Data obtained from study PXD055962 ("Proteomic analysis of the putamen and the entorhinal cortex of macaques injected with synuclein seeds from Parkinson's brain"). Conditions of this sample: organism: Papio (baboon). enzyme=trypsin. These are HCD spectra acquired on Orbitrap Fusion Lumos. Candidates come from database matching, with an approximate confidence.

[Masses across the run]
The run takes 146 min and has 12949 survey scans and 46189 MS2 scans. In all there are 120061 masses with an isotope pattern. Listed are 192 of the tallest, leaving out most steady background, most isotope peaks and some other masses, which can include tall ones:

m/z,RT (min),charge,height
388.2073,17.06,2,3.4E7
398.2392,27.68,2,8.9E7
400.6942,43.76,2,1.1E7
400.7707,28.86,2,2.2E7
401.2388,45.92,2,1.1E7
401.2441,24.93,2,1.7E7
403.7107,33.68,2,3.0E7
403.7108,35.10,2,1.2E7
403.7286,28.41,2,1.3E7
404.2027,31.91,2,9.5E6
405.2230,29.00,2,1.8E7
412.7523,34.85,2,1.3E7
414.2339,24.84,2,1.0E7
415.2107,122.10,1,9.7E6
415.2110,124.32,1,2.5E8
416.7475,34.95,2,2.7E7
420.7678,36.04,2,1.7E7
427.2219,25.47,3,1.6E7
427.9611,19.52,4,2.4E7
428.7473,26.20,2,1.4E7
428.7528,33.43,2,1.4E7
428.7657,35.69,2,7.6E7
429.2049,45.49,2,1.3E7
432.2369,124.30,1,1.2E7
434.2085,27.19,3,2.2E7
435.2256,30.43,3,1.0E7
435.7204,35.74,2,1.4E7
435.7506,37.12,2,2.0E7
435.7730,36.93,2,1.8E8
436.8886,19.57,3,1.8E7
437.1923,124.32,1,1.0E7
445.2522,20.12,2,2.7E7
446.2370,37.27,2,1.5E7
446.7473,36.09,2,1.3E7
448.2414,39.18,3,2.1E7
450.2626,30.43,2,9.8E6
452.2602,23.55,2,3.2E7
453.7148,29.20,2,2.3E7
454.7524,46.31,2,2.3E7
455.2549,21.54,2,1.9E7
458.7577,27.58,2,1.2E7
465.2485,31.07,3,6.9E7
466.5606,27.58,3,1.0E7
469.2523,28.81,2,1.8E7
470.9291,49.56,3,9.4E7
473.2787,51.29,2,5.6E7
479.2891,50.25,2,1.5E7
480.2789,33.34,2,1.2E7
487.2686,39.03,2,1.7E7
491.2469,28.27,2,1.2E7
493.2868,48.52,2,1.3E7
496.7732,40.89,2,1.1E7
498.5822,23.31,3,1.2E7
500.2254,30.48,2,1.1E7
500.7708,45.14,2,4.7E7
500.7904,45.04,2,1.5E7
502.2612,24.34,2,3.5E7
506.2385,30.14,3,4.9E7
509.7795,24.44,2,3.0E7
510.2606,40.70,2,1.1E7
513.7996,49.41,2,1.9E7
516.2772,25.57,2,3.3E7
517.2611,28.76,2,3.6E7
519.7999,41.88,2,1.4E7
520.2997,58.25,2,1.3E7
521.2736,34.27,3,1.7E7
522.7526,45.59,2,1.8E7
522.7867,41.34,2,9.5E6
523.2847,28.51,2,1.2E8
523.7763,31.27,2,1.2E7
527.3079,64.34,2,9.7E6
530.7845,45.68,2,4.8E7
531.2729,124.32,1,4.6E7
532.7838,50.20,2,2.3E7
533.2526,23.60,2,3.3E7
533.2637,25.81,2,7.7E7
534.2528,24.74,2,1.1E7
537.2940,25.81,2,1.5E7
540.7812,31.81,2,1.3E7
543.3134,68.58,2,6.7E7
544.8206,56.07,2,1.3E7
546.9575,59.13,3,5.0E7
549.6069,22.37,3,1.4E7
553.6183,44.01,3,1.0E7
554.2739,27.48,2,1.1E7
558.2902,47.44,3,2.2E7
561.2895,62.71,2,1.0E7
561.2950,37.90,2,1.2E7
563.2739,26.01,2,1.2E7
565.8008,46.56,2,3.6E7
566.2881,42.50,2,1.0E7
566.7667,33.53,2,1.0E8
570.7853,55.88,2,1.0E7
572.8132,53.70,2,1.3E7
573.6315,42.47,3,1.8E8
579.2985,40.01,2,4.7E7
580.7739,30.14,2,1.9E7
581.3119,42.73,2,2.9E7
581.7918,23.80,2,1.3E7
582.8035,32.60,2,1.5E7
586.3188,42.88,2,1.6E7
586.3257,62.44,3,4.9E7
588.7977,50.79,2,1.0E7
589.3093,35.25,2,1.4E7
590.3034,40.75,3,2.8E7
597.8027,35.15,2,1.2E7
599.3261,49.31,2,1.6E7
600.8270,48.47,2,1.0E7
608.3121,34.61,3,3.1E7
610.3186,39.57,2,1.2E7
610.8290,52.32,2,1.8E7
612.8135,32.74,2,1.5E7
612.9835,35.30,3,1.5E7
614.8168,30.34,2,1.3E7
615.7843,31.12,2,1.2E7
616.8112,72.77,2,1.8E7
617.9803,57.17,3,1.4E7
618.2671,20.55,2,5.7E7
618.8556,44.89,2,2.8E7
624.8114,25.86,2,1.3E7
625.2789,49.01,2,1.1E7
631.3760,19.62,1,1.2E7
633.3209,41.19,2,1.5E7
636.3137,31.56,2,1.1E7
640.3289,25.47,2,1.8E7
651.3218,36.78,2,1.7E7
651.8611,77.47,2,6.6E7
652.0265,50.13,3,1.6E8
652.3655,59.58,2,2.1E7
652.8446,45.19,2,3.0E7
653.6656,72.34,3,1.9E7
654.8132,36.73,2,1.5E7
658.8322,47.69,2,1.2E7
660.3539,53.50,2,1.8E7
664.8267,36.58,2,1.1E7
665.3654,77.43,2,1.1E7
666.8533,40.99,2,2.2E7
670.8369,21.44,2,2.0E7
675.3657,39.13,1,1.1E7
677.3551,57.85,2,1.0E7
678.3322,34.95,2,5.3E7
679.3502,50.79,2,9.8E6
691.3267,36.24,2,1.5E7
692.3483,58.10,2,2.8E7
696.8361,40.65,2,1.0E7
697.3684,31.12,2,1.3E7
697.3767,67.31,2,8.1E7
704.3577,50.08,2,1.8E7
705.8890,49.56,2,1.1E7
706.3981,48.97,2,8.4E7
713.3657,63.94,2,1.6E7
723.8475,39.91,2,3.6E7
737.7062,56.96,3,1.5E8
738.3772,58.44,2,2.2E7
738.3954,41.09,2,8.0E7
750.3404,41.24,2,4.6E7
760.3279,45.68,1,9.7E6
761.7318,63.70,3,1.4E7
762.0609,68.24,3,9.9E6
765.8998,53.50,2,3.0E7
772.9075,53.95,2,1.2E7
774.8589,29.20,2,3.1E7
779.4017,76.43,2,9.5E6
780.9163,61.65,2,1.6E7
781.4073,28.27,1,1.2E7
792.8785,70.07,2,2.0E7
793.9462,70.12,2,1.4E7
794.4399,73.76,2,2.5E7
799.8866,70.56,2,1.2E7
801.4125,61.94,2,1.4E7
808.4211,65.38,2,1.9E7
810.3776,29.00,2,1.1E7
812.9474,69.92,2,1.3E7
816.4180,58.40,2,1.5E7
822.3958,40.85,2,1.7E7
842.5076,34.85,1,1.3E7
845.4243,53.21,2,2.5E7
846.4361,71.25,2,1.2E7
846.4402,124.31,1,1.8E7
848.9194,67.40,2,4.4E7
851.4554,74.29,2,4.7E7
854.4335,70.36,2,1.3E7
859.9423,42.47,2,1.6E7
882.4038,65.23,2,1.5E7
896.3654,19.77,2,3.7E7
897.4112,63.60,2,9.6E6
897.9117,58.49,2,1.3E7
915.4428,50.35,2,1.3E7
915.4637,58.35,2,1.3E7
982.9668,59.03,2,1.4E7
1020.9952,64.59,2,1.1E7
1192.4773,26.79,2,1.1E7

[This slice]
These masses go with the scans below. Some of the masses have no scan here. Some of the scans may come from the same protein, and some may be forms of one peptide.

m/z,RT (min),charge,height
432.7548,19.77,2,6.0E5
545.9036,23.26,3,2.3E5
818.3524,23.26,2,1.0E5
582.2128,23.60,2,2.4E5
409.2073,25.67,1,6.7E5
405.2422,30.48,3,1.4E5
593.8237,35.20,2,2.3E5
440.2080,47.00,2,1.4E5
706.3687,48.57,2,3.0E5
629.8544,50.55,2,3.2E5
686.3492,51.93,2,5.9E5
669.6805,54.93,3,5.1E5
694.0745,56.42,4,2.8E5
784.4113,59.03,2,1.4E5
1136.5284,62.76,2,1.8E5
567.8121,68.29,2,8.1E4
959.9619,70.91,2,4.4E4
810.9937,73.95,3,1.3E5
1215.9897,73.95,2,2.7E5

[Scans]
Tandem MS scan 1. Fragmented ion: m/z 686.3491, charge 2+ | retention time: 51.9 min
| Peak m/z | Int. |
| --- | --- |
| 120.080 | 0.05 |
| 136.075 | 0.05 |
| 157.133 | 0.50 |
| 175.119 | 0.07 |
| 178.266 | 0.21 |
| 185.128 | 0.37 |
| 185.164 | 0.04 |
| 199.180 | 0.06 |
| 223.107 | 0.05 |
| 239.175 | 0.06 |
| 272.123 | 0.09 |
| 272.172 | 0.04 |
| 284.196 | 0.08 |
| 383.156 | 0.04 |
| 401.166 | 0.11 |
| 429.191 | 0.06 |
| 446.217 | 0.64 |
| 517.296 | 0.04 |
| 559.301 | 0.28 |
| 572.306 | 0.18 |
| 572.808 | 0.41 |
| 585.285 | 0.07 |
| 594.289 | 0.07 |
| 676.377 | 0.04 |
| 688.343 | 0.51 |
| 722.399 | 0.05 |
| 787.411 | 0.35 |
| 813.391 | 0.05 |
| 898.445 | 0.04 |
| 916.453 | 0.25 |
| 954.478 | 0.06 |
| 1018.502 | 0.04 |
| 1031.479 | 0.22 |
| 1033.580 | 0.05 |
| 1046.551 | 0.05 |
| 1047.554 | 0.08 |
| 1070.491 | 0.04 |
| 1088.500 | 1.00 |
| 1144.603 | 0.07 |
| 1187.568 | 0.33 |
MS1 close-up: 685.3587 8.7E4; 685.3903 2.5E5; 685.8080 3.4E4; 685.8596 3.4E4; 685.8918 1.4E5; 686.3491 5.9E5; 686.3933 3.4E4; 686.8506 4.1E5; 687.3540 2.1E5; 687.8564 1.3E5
Likeliest peptide: ALVGDEVELPC(pam)R
Confidence in the match: fair, 75%
Annotated peaks:
y1 175.119
y3 446.217
y4 559.301
y5 688.343
y6 787.411
y7 916.453
y8 1031.479
y9 1088.500
y10 1187.568
y10^2 594.289
b2 185.128
b3 284.196
b6 585.285
b8 813.391
y3-NH3 429.191
y7-H2O 898.445
y9-H2O 1070.491
a2 157.133
internal VGD 272.123
internal VGDE 401.166

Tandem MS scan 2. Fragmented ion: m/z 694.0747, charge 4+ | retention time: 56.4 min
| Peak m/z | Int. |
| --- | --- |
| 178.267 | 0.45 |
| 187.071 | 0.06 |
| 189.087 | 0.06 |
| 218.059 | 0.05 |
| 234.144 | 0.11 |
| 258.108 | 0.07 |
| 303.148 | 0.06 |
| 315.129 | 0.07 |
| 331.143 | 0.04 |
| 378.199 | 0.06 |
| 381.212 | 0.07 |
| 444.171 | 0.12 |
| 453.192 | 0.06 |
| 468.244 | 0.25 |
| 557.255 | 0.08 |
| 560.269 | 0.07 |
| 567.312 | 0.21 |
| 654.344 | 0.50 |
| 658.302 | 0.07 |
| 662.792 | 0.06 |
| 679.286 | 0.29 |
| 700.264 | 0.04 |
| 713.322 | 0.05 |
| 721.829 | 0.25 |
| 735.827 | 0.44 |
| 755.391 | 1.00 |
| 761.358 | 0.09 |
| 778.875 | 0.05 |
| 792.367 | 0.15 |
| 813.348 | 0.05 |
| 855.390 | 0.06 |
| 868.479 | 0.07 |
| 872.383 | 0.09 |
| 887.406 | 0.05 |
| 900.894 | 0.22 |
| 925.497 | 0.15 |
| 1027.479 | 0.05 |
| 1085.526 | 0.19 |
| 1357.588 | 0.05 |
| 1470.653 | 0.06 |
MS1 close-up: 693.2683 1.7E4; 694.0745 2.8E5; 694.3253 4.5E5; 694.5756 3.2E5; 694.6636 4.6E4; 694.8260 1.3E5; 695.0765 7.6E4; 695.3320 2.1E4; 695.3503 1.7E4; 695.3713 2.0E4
Likeliest peptide: not identified

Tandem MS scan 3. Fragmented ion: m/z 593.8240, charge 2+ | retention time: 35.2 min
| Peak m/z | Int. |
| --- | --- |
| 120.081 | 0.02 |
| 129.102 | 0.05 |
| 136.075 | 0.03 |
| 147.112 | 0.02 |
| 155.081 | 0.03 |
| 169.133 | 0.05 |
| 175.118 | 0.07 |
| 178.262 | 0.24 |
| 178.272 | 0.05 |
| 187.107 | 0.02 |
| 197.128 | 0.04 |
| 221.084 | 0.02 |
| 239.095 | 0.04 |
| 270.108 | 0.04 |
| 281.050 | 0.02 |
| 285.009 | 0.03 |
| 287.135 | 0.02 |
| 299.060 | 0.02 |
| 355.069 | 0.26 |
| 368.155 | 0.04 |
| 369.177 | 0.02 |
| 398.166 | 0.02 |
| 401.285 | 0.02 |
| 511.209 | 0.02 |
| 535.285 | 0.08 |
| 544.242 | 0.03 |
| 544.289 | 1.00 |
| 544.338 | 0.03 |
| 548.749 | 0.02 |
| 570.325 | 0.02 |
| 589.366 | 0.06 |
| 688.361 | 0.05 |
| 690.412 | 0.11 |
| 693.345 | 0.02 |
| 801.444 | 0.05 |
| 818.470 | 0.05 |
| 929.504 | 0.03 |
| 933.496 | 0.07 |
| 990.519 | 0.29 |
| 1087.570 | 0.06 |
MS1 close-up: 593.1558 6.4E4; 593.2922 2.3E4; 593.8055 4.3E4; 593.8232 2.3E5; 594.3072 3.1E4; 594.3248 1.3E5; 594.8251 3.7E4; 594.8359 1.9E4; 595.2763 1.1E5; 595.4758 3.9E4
Likeliest peptide: VPGDQTSTIIR
Confidence in the match: firm, 99%
Annotated peaks:
y1 175.118
y3 401.285
y5 589.366
y6 690.412
y7 818.470
y8 933.496
y9 990.519
y10 1087.570
y10^2 544.289
b2 197.128
b4 369.177
y7-NH3 801.444
y10-H2O^2 535.285
a2 169.133
internal PG 155.081
internal PGD 270.108
internal PGDQ 398.166

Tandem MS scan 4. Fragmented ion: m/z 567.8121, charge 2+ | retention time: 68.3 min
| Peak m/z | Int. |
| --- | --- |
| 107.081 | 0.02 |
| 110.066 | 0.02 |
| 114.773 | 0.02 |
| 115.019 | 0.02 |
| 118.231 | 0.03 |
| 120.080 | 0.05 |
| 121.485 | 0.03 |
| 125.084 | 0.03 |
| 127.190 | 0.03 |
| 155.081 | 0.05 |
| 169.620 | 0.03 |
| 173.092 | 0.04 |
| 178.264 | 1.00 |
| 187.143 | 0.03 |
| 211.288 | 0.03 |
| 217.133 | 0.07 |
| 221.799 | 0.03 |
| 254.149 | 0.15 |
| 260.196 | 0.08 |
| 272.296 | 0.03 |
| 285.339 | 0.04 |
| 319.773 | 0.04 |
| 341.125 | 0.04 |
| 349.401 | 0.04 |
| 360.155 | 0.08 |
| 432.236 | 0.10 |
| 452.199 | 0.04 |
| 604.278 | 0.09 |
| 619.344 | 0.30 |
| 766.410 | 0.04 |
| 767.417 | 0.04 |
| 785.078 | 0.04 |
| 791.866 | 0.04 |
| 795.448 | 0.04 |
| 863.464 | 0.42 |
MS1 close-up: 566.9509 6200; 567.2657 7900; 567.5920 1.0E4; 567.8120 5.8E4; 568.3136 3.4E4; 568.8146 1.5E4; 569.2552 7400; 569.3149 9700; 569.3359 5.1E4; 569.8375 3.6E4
Likeliest peptide: ATVPFPFDIK
Confidence in the match: firm, 99%
Annotated peaks:
y2 260.196
y5 619.344
y6 766.410
y7 863.464
y7^2 432.236
b2 173.092
b2-H2O 155.081
b3-H2O 254.149
internal PFD 360.155
internal PFPFD 604.278
immonium F 120.080

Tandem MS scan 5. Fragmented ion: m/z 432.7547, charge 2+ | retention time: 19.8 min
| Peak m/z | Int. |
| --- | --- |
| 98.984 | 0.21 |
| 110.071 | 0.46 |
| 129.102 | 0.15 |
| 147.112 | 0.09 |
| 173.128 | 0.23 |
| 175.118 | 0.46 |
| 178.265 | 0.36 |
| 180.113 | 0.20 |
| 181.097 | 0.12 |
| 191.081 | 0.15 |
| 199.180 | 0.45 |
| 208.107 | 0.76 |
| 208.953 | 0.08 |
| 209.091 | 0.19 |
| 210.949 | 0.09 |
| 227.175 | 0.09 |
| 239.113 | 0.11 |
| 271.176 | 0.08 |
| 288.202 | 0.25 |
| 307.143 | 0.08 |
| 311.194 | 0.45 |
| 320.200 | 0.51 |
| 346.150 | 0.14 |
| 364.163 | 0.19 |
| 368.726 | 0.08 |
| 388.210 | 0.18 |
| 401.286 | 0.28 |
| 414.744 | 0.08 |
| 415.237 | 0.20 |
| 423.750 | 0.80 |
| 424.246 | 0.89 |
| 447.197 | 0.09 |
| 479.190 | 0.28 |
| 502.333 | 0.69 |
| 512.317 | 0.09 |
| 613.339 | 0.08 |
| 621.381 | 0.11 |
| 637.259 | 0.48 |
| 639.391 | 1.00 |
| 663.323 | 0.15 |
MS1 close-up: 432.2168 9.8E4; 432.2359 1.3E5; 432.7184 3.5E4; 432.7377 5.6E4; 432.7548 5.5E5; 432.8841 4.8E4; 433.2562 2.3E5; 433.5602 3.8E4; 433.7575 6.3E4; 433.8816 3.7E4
Likeliest peptide: QPHTILR
Confidence in the match: good, 90%
Annotated peaks:
y1 175.118
y2 288.202
y3 401.286
y4 502.333
y5 639.391
y5^2 320.200
y6^2 368.726
y2-NH3 271.176
y5-H2O 621.381
y5-H2O^2 311.194
b2-H2O 208.107
b2-NH3 209.091
b3-NH3 346.150
b4-NH3 447.197
parent-H2O^2 423.750
parent-NH3^2 424.246
internal IL-CO 199.180
internal IL 227.175
internal HT 239.113
immonium H 110.071

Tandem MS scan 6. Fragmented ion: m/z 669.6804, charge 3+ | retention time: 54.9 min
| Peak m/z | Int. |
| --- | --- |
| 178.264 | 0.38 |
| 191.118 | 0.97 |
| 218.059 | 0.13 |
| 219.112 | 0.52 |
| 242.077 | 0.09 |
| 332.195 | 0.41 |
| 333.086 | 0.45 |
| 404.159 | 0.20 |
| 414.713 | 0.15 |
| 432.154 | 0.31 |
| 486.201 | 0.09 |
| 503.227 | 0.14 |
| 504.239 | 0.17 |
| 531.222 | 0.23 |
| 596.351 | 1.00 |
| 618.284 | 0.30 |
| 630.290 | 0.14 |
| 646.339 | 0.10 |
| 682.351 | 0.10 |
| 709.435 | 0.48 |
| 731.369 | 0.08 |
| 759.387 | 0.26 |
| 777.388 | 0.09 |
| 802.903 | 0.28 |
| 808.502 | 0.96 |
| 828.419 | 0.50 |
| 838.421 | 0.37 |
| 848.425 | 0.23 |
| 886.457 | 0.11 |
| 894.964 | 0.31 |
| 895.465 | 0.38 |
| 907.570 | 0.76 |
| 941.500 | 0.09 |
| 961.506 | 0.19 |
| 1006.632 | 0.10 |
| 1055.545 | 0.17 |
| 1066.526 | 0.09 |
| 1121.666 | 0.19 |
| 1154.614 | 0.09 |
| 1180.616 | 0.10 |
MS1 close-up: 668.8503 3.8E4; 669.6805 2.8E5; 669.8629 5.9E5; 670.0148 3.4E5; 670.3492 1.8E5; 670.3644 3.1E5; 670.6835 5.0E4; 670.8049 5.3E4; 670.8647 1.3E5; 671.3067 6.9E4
Likeliest peptide: AFLASPEHVNLPINGN(deam)GKQ
Confidence in the match: fair, 80%
Lower-ranked matches: AFLASPEHVNLPINGNGKQ(deam) - speculative, 10%
Too few site-determining ions to place the modification firmly.
Annotated peaks, taking the likeliest candidate:
y5 504.239
y6 618.284
y7 731.369
y8 828.419
y8^2 414.713
y9 941.500
y10 1055.545
y11 1154.614
y12^2 646.339
y14^2 759.387
y15^2 802.903
y17^2 894.964
b2 219.112
b3 332.195
b10 1066.526
b16^2 838.421
y17-NH3^2 886.457
a2 191.118
y17^2 isotope 895.465

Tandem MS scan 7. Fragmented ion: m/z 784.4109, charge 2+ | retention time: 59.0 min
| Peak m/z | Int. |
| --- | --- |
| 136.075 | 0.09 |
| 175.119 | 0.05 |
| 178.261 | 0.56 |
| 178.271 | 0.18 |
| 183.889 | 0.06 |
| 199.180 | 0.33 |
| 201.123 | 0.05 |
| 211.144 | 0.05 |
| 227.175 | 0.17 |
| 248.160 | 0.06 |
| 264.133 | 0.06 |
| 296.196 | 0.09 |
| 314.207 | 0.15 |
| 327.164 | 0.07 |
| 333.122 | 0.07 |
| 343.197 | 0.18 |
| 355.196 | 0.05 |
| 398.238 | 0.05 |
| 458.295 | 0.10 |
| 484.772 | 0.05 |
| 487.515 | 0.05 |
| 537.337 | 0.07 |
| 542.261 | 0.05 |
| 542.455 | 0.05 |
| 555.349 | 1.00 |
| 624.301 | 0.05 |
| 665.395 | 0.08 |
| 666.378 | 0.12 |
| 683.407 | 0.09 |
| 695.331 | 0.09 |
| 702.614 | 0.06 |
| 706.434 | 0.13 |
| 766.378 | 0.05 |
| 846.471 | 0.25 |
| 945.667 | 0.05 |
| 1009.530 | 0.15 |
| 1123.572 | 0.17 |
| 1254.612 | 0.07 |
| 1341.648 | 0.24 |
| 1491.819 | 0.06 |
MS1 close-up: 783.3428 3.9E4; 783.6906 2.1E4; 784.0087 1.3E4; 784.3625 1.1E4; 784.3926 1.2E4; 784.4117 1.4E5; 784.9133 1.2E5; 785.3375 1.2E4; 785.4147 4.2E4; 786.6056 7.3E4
Likeliest peptide: LLSMNYYQPPLTK
Confidence in the match: firm, 99%
Annotated peaks:
y2 248.160
y4 458.295
y5 555.349
y6 683.407
y7 846.471
y8 1009.530
y9 1123.572
y10 1254.612
y11 1341.648
b2 227.175
b3 314.207
y5-H2O 537.337
y6-H2O 665.395
y6-NH3 666.378
b3-H2O 296.196
b5-NH3 542.261
a2 199.180
internal LS 201.123
internal PL 211.144
internal SMN 333.122
immonium Y 136.075

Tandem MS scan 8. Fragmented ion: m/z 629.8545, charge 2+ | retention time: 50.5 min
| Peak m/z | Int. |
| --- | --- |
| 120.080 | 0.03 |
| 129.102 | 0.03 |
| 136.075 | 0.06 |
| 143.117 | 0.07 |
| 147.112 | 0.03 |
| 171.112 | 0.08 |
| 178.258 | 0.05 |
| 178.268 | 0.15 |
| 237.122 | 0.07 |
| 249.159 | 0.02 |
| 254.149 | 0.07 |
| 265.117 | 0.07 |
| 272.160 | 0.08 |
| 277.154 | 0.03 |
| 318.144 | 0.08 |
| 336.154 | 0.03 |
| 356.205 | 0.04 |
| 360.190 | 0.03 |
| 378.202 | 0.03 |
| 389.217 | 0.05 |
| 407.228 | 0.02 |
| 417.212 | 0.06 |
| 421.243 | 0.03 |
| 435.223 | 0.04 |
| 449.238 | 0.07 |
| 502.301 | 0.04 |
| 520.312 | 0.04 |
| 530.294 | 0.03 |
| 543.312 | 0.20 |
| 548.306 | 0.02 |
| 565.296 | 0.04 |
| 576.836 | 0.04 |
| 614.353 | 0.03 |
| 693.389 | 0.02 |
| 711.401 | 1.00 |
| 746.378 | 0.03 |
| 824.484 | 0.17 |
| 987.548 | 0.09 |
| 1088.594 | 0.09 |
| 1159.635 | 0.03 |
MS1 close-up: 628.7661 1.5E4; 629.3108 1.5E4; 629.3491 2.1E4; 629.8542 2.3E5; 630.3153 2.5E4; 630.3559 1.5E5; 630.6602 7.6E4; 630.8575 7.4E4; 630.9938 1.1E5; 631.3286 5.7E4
Likeliest peptide: VATYLPAPEGLK
Confidence in the match: firm, 99%
Annotated peaks:
y1 147.112
y5 543.312
y6 614.353
y7 711.401
y7^2 356.205
y8 824.484
y9 987.548
y10 1088.594
y11 1159.635
b2 171.112
b3 272.160
b4 435.223
b5 548.306
y1-H2O 129.102
y7-H2O 693.389
b3-H2O 254.149
b4-H2O 417.212
b5-H2O 530.294
a2 143.117
a4 407.228
a5 520.312
internal TY-CO 237.122
internal YL-CO 249.159
internal TY 265.117
internal YL 277.154
internal ATY-H2O 318.144
internal ATY 336.154
internal TYL-H2O 360.190
internal TYL 378.202
internal ATYL 449.238
internal PAPEGL 565.296
immonium Y 136.075

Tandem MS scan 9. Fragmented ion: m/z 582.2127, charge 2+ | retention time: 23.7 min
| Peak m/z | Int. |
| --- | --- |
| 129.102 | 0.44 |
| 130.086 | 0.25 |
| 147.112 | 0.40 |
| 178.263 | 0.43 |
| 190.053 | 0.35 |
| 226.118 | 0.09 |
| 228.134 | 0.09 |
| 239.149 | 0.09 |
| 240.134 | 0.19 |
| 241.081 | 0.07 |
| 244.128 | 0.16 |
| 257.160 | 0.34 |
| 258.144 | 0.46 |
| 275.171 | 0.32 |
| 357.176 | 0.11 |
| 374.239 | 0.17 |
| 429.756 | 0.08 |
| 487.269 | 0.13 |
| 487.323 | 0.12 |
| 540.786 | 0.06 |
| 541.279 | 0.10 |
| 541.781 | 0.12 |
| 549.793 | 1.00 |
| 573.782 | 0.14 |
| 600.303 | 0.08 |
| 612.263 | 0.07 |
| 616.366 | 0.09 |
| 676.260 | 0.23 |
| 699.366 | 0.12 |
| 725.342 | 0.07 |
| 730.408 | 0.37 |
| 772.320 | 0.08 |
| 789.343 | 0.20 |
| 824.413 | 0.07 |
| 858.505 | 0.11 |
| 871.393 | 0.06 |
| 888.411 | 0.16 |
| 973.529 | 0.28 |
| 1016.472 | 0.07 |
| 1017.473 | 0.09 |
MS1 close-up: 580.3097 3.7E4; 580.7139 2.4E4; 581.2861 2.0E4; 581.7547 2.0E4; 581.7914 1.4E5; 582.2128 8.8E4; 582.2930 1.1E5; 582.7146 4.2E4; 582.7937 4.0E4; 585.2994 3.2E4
Likeliest peptide: unknown

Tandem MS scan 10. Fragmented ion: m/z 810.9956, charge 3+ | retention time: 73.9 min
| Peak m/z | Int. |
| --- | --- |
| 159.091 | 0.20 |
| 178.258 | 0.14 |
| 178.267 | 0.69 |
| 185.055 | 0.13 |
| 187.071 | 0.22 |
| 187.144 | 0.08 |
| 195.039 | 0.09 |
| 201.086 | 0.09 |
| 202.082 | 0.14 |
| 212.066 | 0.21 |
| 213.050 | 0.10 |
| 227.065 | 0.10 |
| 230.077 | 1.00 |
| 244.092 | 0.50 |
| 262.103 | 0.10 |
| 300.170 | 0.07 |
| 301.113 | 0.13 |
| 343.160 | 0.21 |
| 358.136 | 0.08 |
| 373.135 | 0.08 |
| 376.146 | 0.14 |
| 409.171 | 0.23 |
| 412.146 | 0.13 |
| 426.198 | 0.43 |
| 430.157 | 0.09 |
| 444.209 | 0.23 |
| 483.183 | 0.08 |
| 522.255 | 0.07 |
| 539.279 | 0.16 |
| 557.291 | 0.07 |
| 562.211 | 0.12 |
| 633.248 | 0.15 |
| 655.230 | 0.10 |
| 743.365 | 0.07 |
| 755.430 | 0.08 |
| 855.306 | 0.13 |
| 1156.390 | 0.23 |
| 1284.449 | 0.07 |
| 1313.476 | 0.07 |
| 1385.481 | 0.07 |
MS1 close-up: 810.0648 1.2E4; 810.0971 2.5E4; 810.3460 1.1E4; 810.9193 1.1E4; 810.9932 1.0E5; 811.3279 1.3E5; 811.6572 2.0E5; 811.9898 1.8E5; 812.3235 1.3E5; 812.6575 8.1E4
Likeliest peptide: DNLTLWTSDTQGDEAEAGEGGEN with a sodium ion in place of a proton (+21.982 Da) (unlocalised)
Confidence in the match: good, 90%
Annotated peaks:
y2 262.103
y4 376.146
y6 562.211
y7 633.248
y9 855.306
y12 1156.390
y13 1284.449
y14 1385.481
b2 230.077
b3 343.160
b4 444.209
b5 557.291
b6 743.365
y2-H2O 244.092
y3-H2O 301.113
y4-H2O 358.136
b2-H2O 212.066
b2-NH3 213.050
b4-H2O 426.198
b5-H2O 539.279
a2 202.082
internal GE 187.071
internal EA 201.086
internal LW 300.170
internal GDEA 373.135
internal QGDE 430.157
immonium W 159.091

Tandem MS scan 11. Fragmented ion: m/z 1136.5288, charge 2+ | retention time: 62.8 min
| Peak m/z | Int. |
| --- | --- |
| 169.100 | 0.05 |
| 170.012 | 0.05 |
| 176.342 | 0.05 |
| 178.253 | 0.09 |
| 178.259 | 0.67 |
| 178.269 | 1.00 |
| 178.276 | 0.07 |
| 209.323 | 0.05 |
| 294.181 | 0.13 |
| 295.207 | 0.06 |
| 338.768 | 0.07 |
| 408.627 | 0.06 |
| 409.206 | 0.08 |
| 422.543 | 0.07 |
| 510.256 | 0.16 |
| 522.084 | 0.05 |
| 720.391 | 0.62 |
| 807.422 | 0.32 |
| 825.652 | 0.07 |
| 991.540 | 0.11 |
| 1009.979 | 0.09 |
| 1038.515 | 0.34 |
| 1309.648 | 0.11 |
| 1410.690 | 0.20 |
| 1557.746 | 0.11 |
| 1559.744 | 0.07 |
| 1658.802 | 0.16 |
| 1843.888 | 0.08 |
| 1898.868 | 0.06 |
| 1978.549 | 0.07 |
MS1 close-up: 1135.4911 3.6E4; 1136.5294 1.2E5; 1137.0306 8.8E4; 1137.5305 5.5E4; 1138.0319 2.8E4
Likeliest peptide: GENQGQTFTC(pam)GSALSPITDFK
Confidence in the match: fair, 70%
Annotated peaks:
y2 294.181
y3 409.206
y4 510.256
y6 720.391
y7 807.422
y9 991.540
y12 1309.648
y13 1410.690
y14 1557.746
y15 1658.802
y17 1843.888

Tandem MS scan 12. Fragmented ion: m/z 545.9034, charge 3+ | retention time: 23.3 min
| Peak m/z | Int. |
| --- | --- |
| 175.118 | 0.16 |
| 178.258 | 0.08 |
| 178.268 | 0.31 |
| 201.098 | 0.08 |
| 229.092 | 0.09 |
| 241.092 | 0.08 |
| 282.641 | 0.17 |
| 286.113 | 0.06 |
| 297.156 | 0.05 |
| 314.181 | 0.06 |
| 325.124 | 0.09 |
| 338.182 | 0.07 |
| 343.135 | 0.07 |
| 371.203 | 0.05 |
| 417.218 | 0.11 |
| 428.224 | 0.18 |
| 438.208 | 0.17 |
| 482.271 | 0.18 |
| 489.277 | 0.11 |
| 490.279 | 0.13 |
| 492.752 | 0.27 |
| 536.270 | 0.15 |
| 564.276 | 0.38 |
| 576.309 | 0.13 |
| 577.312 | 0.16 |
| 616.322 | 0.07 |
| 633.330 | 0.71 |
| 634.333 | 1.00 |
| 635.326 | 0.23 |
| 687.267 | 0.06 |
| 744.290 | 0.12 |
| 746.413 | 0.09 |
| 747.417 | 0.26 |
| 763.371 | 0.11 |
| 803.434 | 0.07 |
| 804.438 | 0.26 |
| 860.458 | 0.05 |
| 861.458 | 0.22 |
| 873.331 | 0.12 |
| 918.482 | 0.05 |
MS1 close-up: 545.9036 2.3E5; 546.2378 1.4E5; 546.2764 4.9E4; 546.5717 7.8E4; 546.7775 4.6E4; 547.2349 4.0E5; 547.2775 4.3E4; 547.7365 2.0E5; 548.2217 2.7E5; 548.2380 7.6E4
Likeliest peptide: N(deam)GRDQDGEQAPEYR
Confidence in the match: good, 95%
Annotated peaks:
y1 175.118
y2 338.182
y4 564.276
y4^2 282.641
y6 763.371
b6 687.267
b7 744.290
b8 873.331
internal QAP 297.156

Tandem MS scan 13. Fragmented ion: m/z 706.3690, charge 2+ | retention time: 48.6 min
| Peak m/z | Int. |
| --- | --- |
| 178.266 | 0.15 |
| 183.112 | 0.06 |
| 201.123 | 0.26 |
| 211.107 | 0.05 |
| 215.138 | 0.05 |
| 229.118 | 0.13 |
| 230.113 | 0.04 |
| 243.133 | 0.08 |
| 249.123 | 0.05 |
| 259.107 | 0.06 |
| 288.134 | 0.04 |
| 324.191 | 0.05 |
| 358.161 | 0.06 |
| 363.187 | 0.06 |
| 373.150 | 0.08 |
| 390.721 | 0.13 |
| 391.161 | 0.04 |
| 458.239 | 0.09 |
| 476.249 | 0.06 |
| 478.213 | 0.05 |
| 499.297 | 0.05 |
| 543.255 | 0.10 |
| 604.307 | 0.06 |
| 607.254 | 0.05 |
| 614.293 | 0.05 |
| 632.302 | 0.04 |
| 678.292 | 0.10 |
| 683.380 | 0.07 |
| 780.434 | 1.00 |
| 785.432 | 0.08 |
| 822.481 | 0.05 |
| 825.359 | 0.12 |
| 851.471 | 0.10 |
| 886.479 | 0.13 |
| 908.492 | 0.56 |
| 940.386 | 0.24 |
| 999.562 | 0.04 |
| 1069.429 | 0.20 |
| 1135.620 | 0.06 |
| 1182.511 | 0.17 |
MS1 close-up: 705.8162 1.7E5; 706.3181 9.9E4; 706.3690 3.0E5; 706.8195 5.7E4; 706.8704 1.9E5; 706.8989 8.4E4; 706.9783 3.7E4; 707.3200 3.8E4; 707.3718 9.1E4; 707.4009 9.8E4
Likeliest peptide: EFGGIGAPPSPGVAR
Confidence in the match: firm, 99%
Annotated peaks:
y5 499.297
y7 683.380
y8 780.434
y8^2 390.721
y9 851.471
y10 908.492
y13 1135.620
b4 391.161
b7 632.302
b2-H2O 259.107
b4-H2O 373.150
b6-H2O 543.255
b7-H2O 614.293
a2 249.123
a7 604.307
Apparently also in the isolation window: EVLEDFAEDSEK (2+, m/z 705.82): b2 229.118, y3 363.187, y4 478.213, y5 607.254, y6 678.292, y7 825.359, y8 940.386, y9 1069.429, y10 1182.511

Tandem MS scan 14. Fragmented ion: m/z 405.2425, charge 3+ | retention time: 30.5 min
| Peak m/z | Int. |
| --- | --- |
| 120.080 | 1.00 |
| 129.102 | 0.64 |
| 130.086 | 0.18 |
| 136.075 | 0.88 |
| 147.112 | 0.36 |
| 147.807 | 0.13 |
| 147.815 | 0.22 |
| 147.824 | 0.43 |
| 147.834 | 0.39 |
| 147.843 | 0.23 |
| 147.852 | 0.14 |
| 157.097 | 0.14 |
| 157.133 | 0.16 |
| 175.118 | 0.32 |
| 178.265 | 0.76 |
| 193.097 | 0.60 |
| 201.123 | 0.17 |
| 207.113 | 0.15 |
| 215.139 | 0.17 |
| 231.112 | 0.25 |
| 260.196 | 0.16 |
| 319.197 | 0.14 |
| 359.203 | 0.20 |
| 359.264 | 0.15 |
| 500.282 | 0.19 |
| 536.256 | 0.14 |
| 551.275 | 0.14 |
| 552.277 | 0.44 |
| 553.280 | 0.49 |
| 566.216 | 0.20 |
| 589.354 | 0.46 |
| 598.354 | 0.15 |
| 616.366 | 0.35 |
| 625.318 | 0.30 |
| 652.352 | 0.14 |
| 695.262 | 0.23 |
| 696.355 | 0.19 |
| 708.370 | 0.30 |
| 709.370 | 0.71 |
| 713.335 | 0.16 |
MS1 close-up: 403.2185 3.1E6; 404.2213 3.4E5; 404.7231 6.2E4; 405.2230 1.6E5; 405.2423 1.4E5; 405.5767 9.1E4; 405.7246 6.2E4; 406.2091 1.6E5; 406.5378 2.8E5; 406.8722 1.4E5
Likeliest peptide: IQDKLPTVTAK
Confidence in the match: good, 90%
Annotated peaks:
y1 147.112
y3 319.197
y6 616.366
b5 598.354
y1-H2O 129.102
y1-NH3 130.086
y2-NH3 201.123

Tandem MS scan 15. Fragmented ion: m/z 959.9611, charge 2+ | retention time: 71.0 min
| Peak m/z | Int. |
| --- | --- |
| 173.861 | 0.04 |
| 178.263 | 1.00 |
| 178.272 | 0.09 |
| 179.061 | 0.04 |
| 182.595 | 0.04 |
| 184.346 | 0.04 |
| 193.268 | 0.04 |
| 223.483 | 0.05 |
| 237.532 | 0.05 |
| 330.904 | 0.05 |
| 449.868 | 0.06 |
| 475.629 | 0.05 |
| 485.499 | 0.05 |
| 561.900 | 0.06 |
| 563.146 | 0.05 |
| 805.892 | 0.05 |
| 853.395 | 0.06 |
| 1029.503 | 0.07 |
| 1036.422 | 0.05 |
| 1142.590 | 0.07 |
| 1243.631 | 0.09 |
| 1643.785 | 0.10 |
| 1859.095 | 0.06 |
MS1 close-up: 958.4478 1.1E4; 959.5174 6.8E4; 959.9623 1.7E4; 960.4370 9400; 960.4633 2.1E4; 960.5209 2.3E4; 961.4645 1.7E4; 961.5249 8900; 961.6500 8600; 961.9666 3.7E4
Likeliest peptide: FQDGDLTLYQSN(deam)TFLR
Confidence in the match: fair, 70%
Lower-ranked matches: FQDGDLTLYQ(deam)SNTFLR - speculative, 15%
Too few site-determining ions to place the modification firmly.
Annotated peaks, taking the likeliest candidate:
y8 1029.503
y9 1142.590
y10 1243.631
y14 1643.785

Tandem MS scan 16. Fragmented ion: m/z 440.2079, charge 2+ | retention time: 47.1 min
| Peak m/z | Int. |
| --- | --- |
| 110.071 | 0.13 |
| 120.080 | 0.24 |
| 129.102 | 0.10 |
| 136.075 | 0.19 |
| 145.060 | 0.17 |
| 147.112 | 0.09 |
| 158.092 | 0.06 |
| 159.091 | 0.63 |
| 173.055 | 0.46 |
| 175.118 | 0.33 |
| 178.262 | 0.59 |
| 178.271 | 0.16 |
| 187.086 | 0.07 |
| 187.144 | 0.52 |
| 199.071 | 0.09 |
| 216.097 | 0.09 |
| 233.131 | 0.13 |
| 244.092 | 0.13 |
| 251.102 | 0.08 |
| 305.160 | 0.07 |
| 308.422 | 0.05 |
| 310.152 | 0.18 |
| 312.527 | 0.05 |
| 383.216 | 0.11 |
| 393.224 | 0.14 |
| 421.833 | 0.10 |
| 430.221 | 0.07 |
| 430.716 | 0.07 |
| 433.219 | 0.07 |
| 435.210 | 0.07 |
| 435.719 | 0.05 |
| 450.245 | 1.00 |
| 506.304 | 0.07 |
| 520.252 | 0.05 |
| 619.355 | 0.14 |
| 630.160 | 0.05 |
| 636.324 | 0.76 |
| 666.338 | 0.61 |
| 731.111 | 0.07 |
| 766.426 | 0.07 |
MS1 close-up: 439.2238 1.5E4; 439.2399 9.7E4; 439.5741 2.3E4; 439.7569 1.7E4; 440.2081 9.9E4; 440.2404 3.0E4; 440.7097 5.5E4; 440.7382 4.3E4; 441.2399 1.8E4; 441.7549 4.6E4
Likeliest peptide: DGARSMSR
Confidence in the match: fair, 65%
Annotated peaks:
y1 175.118
y5 636.324
b2 173.055
b3 244.092
y1-NH3 158.092
y5-NH3^2 310.152
a2 145.060
a3 216.097

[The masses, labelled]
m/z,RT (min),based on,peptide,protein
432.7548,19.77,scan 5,QPHTILR,SYNGR1
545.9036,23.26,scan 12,N(deam)GRDQDGEQAPEYR,MOG
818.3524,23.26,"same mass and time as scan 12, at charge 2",N(deam)GRDQDGEQAPEYR,MOG
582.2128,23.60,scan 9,unassigned,-
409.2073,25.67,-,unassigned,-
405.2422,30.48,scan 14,IQDKLPTVTAK,DPP6
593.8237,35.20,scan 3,VPGDQTSTIIR,TNC
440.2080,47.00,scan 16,DGARSMSR (uncertain),"a variant or close relative of SYNJ1, if the peptide is right"
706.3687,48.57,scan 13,EFGGIGAPPSPGVAR,SYNJ1
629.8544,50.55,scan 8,VATYLPAPEGLK,TNC
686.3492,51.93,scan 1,ALVGDEVELPC(pam)R (uncertain),"MOG, if the peptide is right"
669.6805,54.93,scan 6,AFLASPEHVNLPINGN(deam)GKQ (site uncertain),GSTP1
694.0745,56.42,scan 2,unassigned,-
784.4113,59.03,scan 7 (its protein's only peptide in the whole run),LLSMNYYQPPLTK,ATP8 (rests on one peptide)
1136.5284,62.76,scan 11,GENQGQTFTC(pam)GSALSPITDFK (uncertain),"DPP6, if the peptide is right"
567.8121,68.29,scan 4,ATVPFPFDIK,LINGO1
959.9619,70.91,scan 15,FQDGDLTLYQSN(deam)TFLR (site uncertain),GSTP1
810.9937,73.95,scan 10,"DNLTLWTSDTQGDEAEAGEGGEN plus a sodium ion in place of a proton (+21.982 Da), site not determined",14-3-3 domain-containing protein (A0A096NQ71)
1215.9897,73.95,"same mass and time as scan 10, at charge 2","DNLTLWTSDTQGDEAEAGEGGEN, carrying a sodium ion in place of a proton (+21.982 Da) at an undetermined site",14-3-3 domain-containing protein (A0A096NQ71)

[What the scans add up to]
- Scans 3 and 8: 2 peptides of Tenascin (TNC, A0A096P0R9, Papio anubis). These scans cover residues 670-680 and 708-719 of its 2201 residues.
- Scans 6 and 15: 2 peptides of Glutathione S-transferase (GSTP1, A0A2I3M2F5, Papio anubis). These scans cover residues 56-71 and 192-210 of its 210 residues.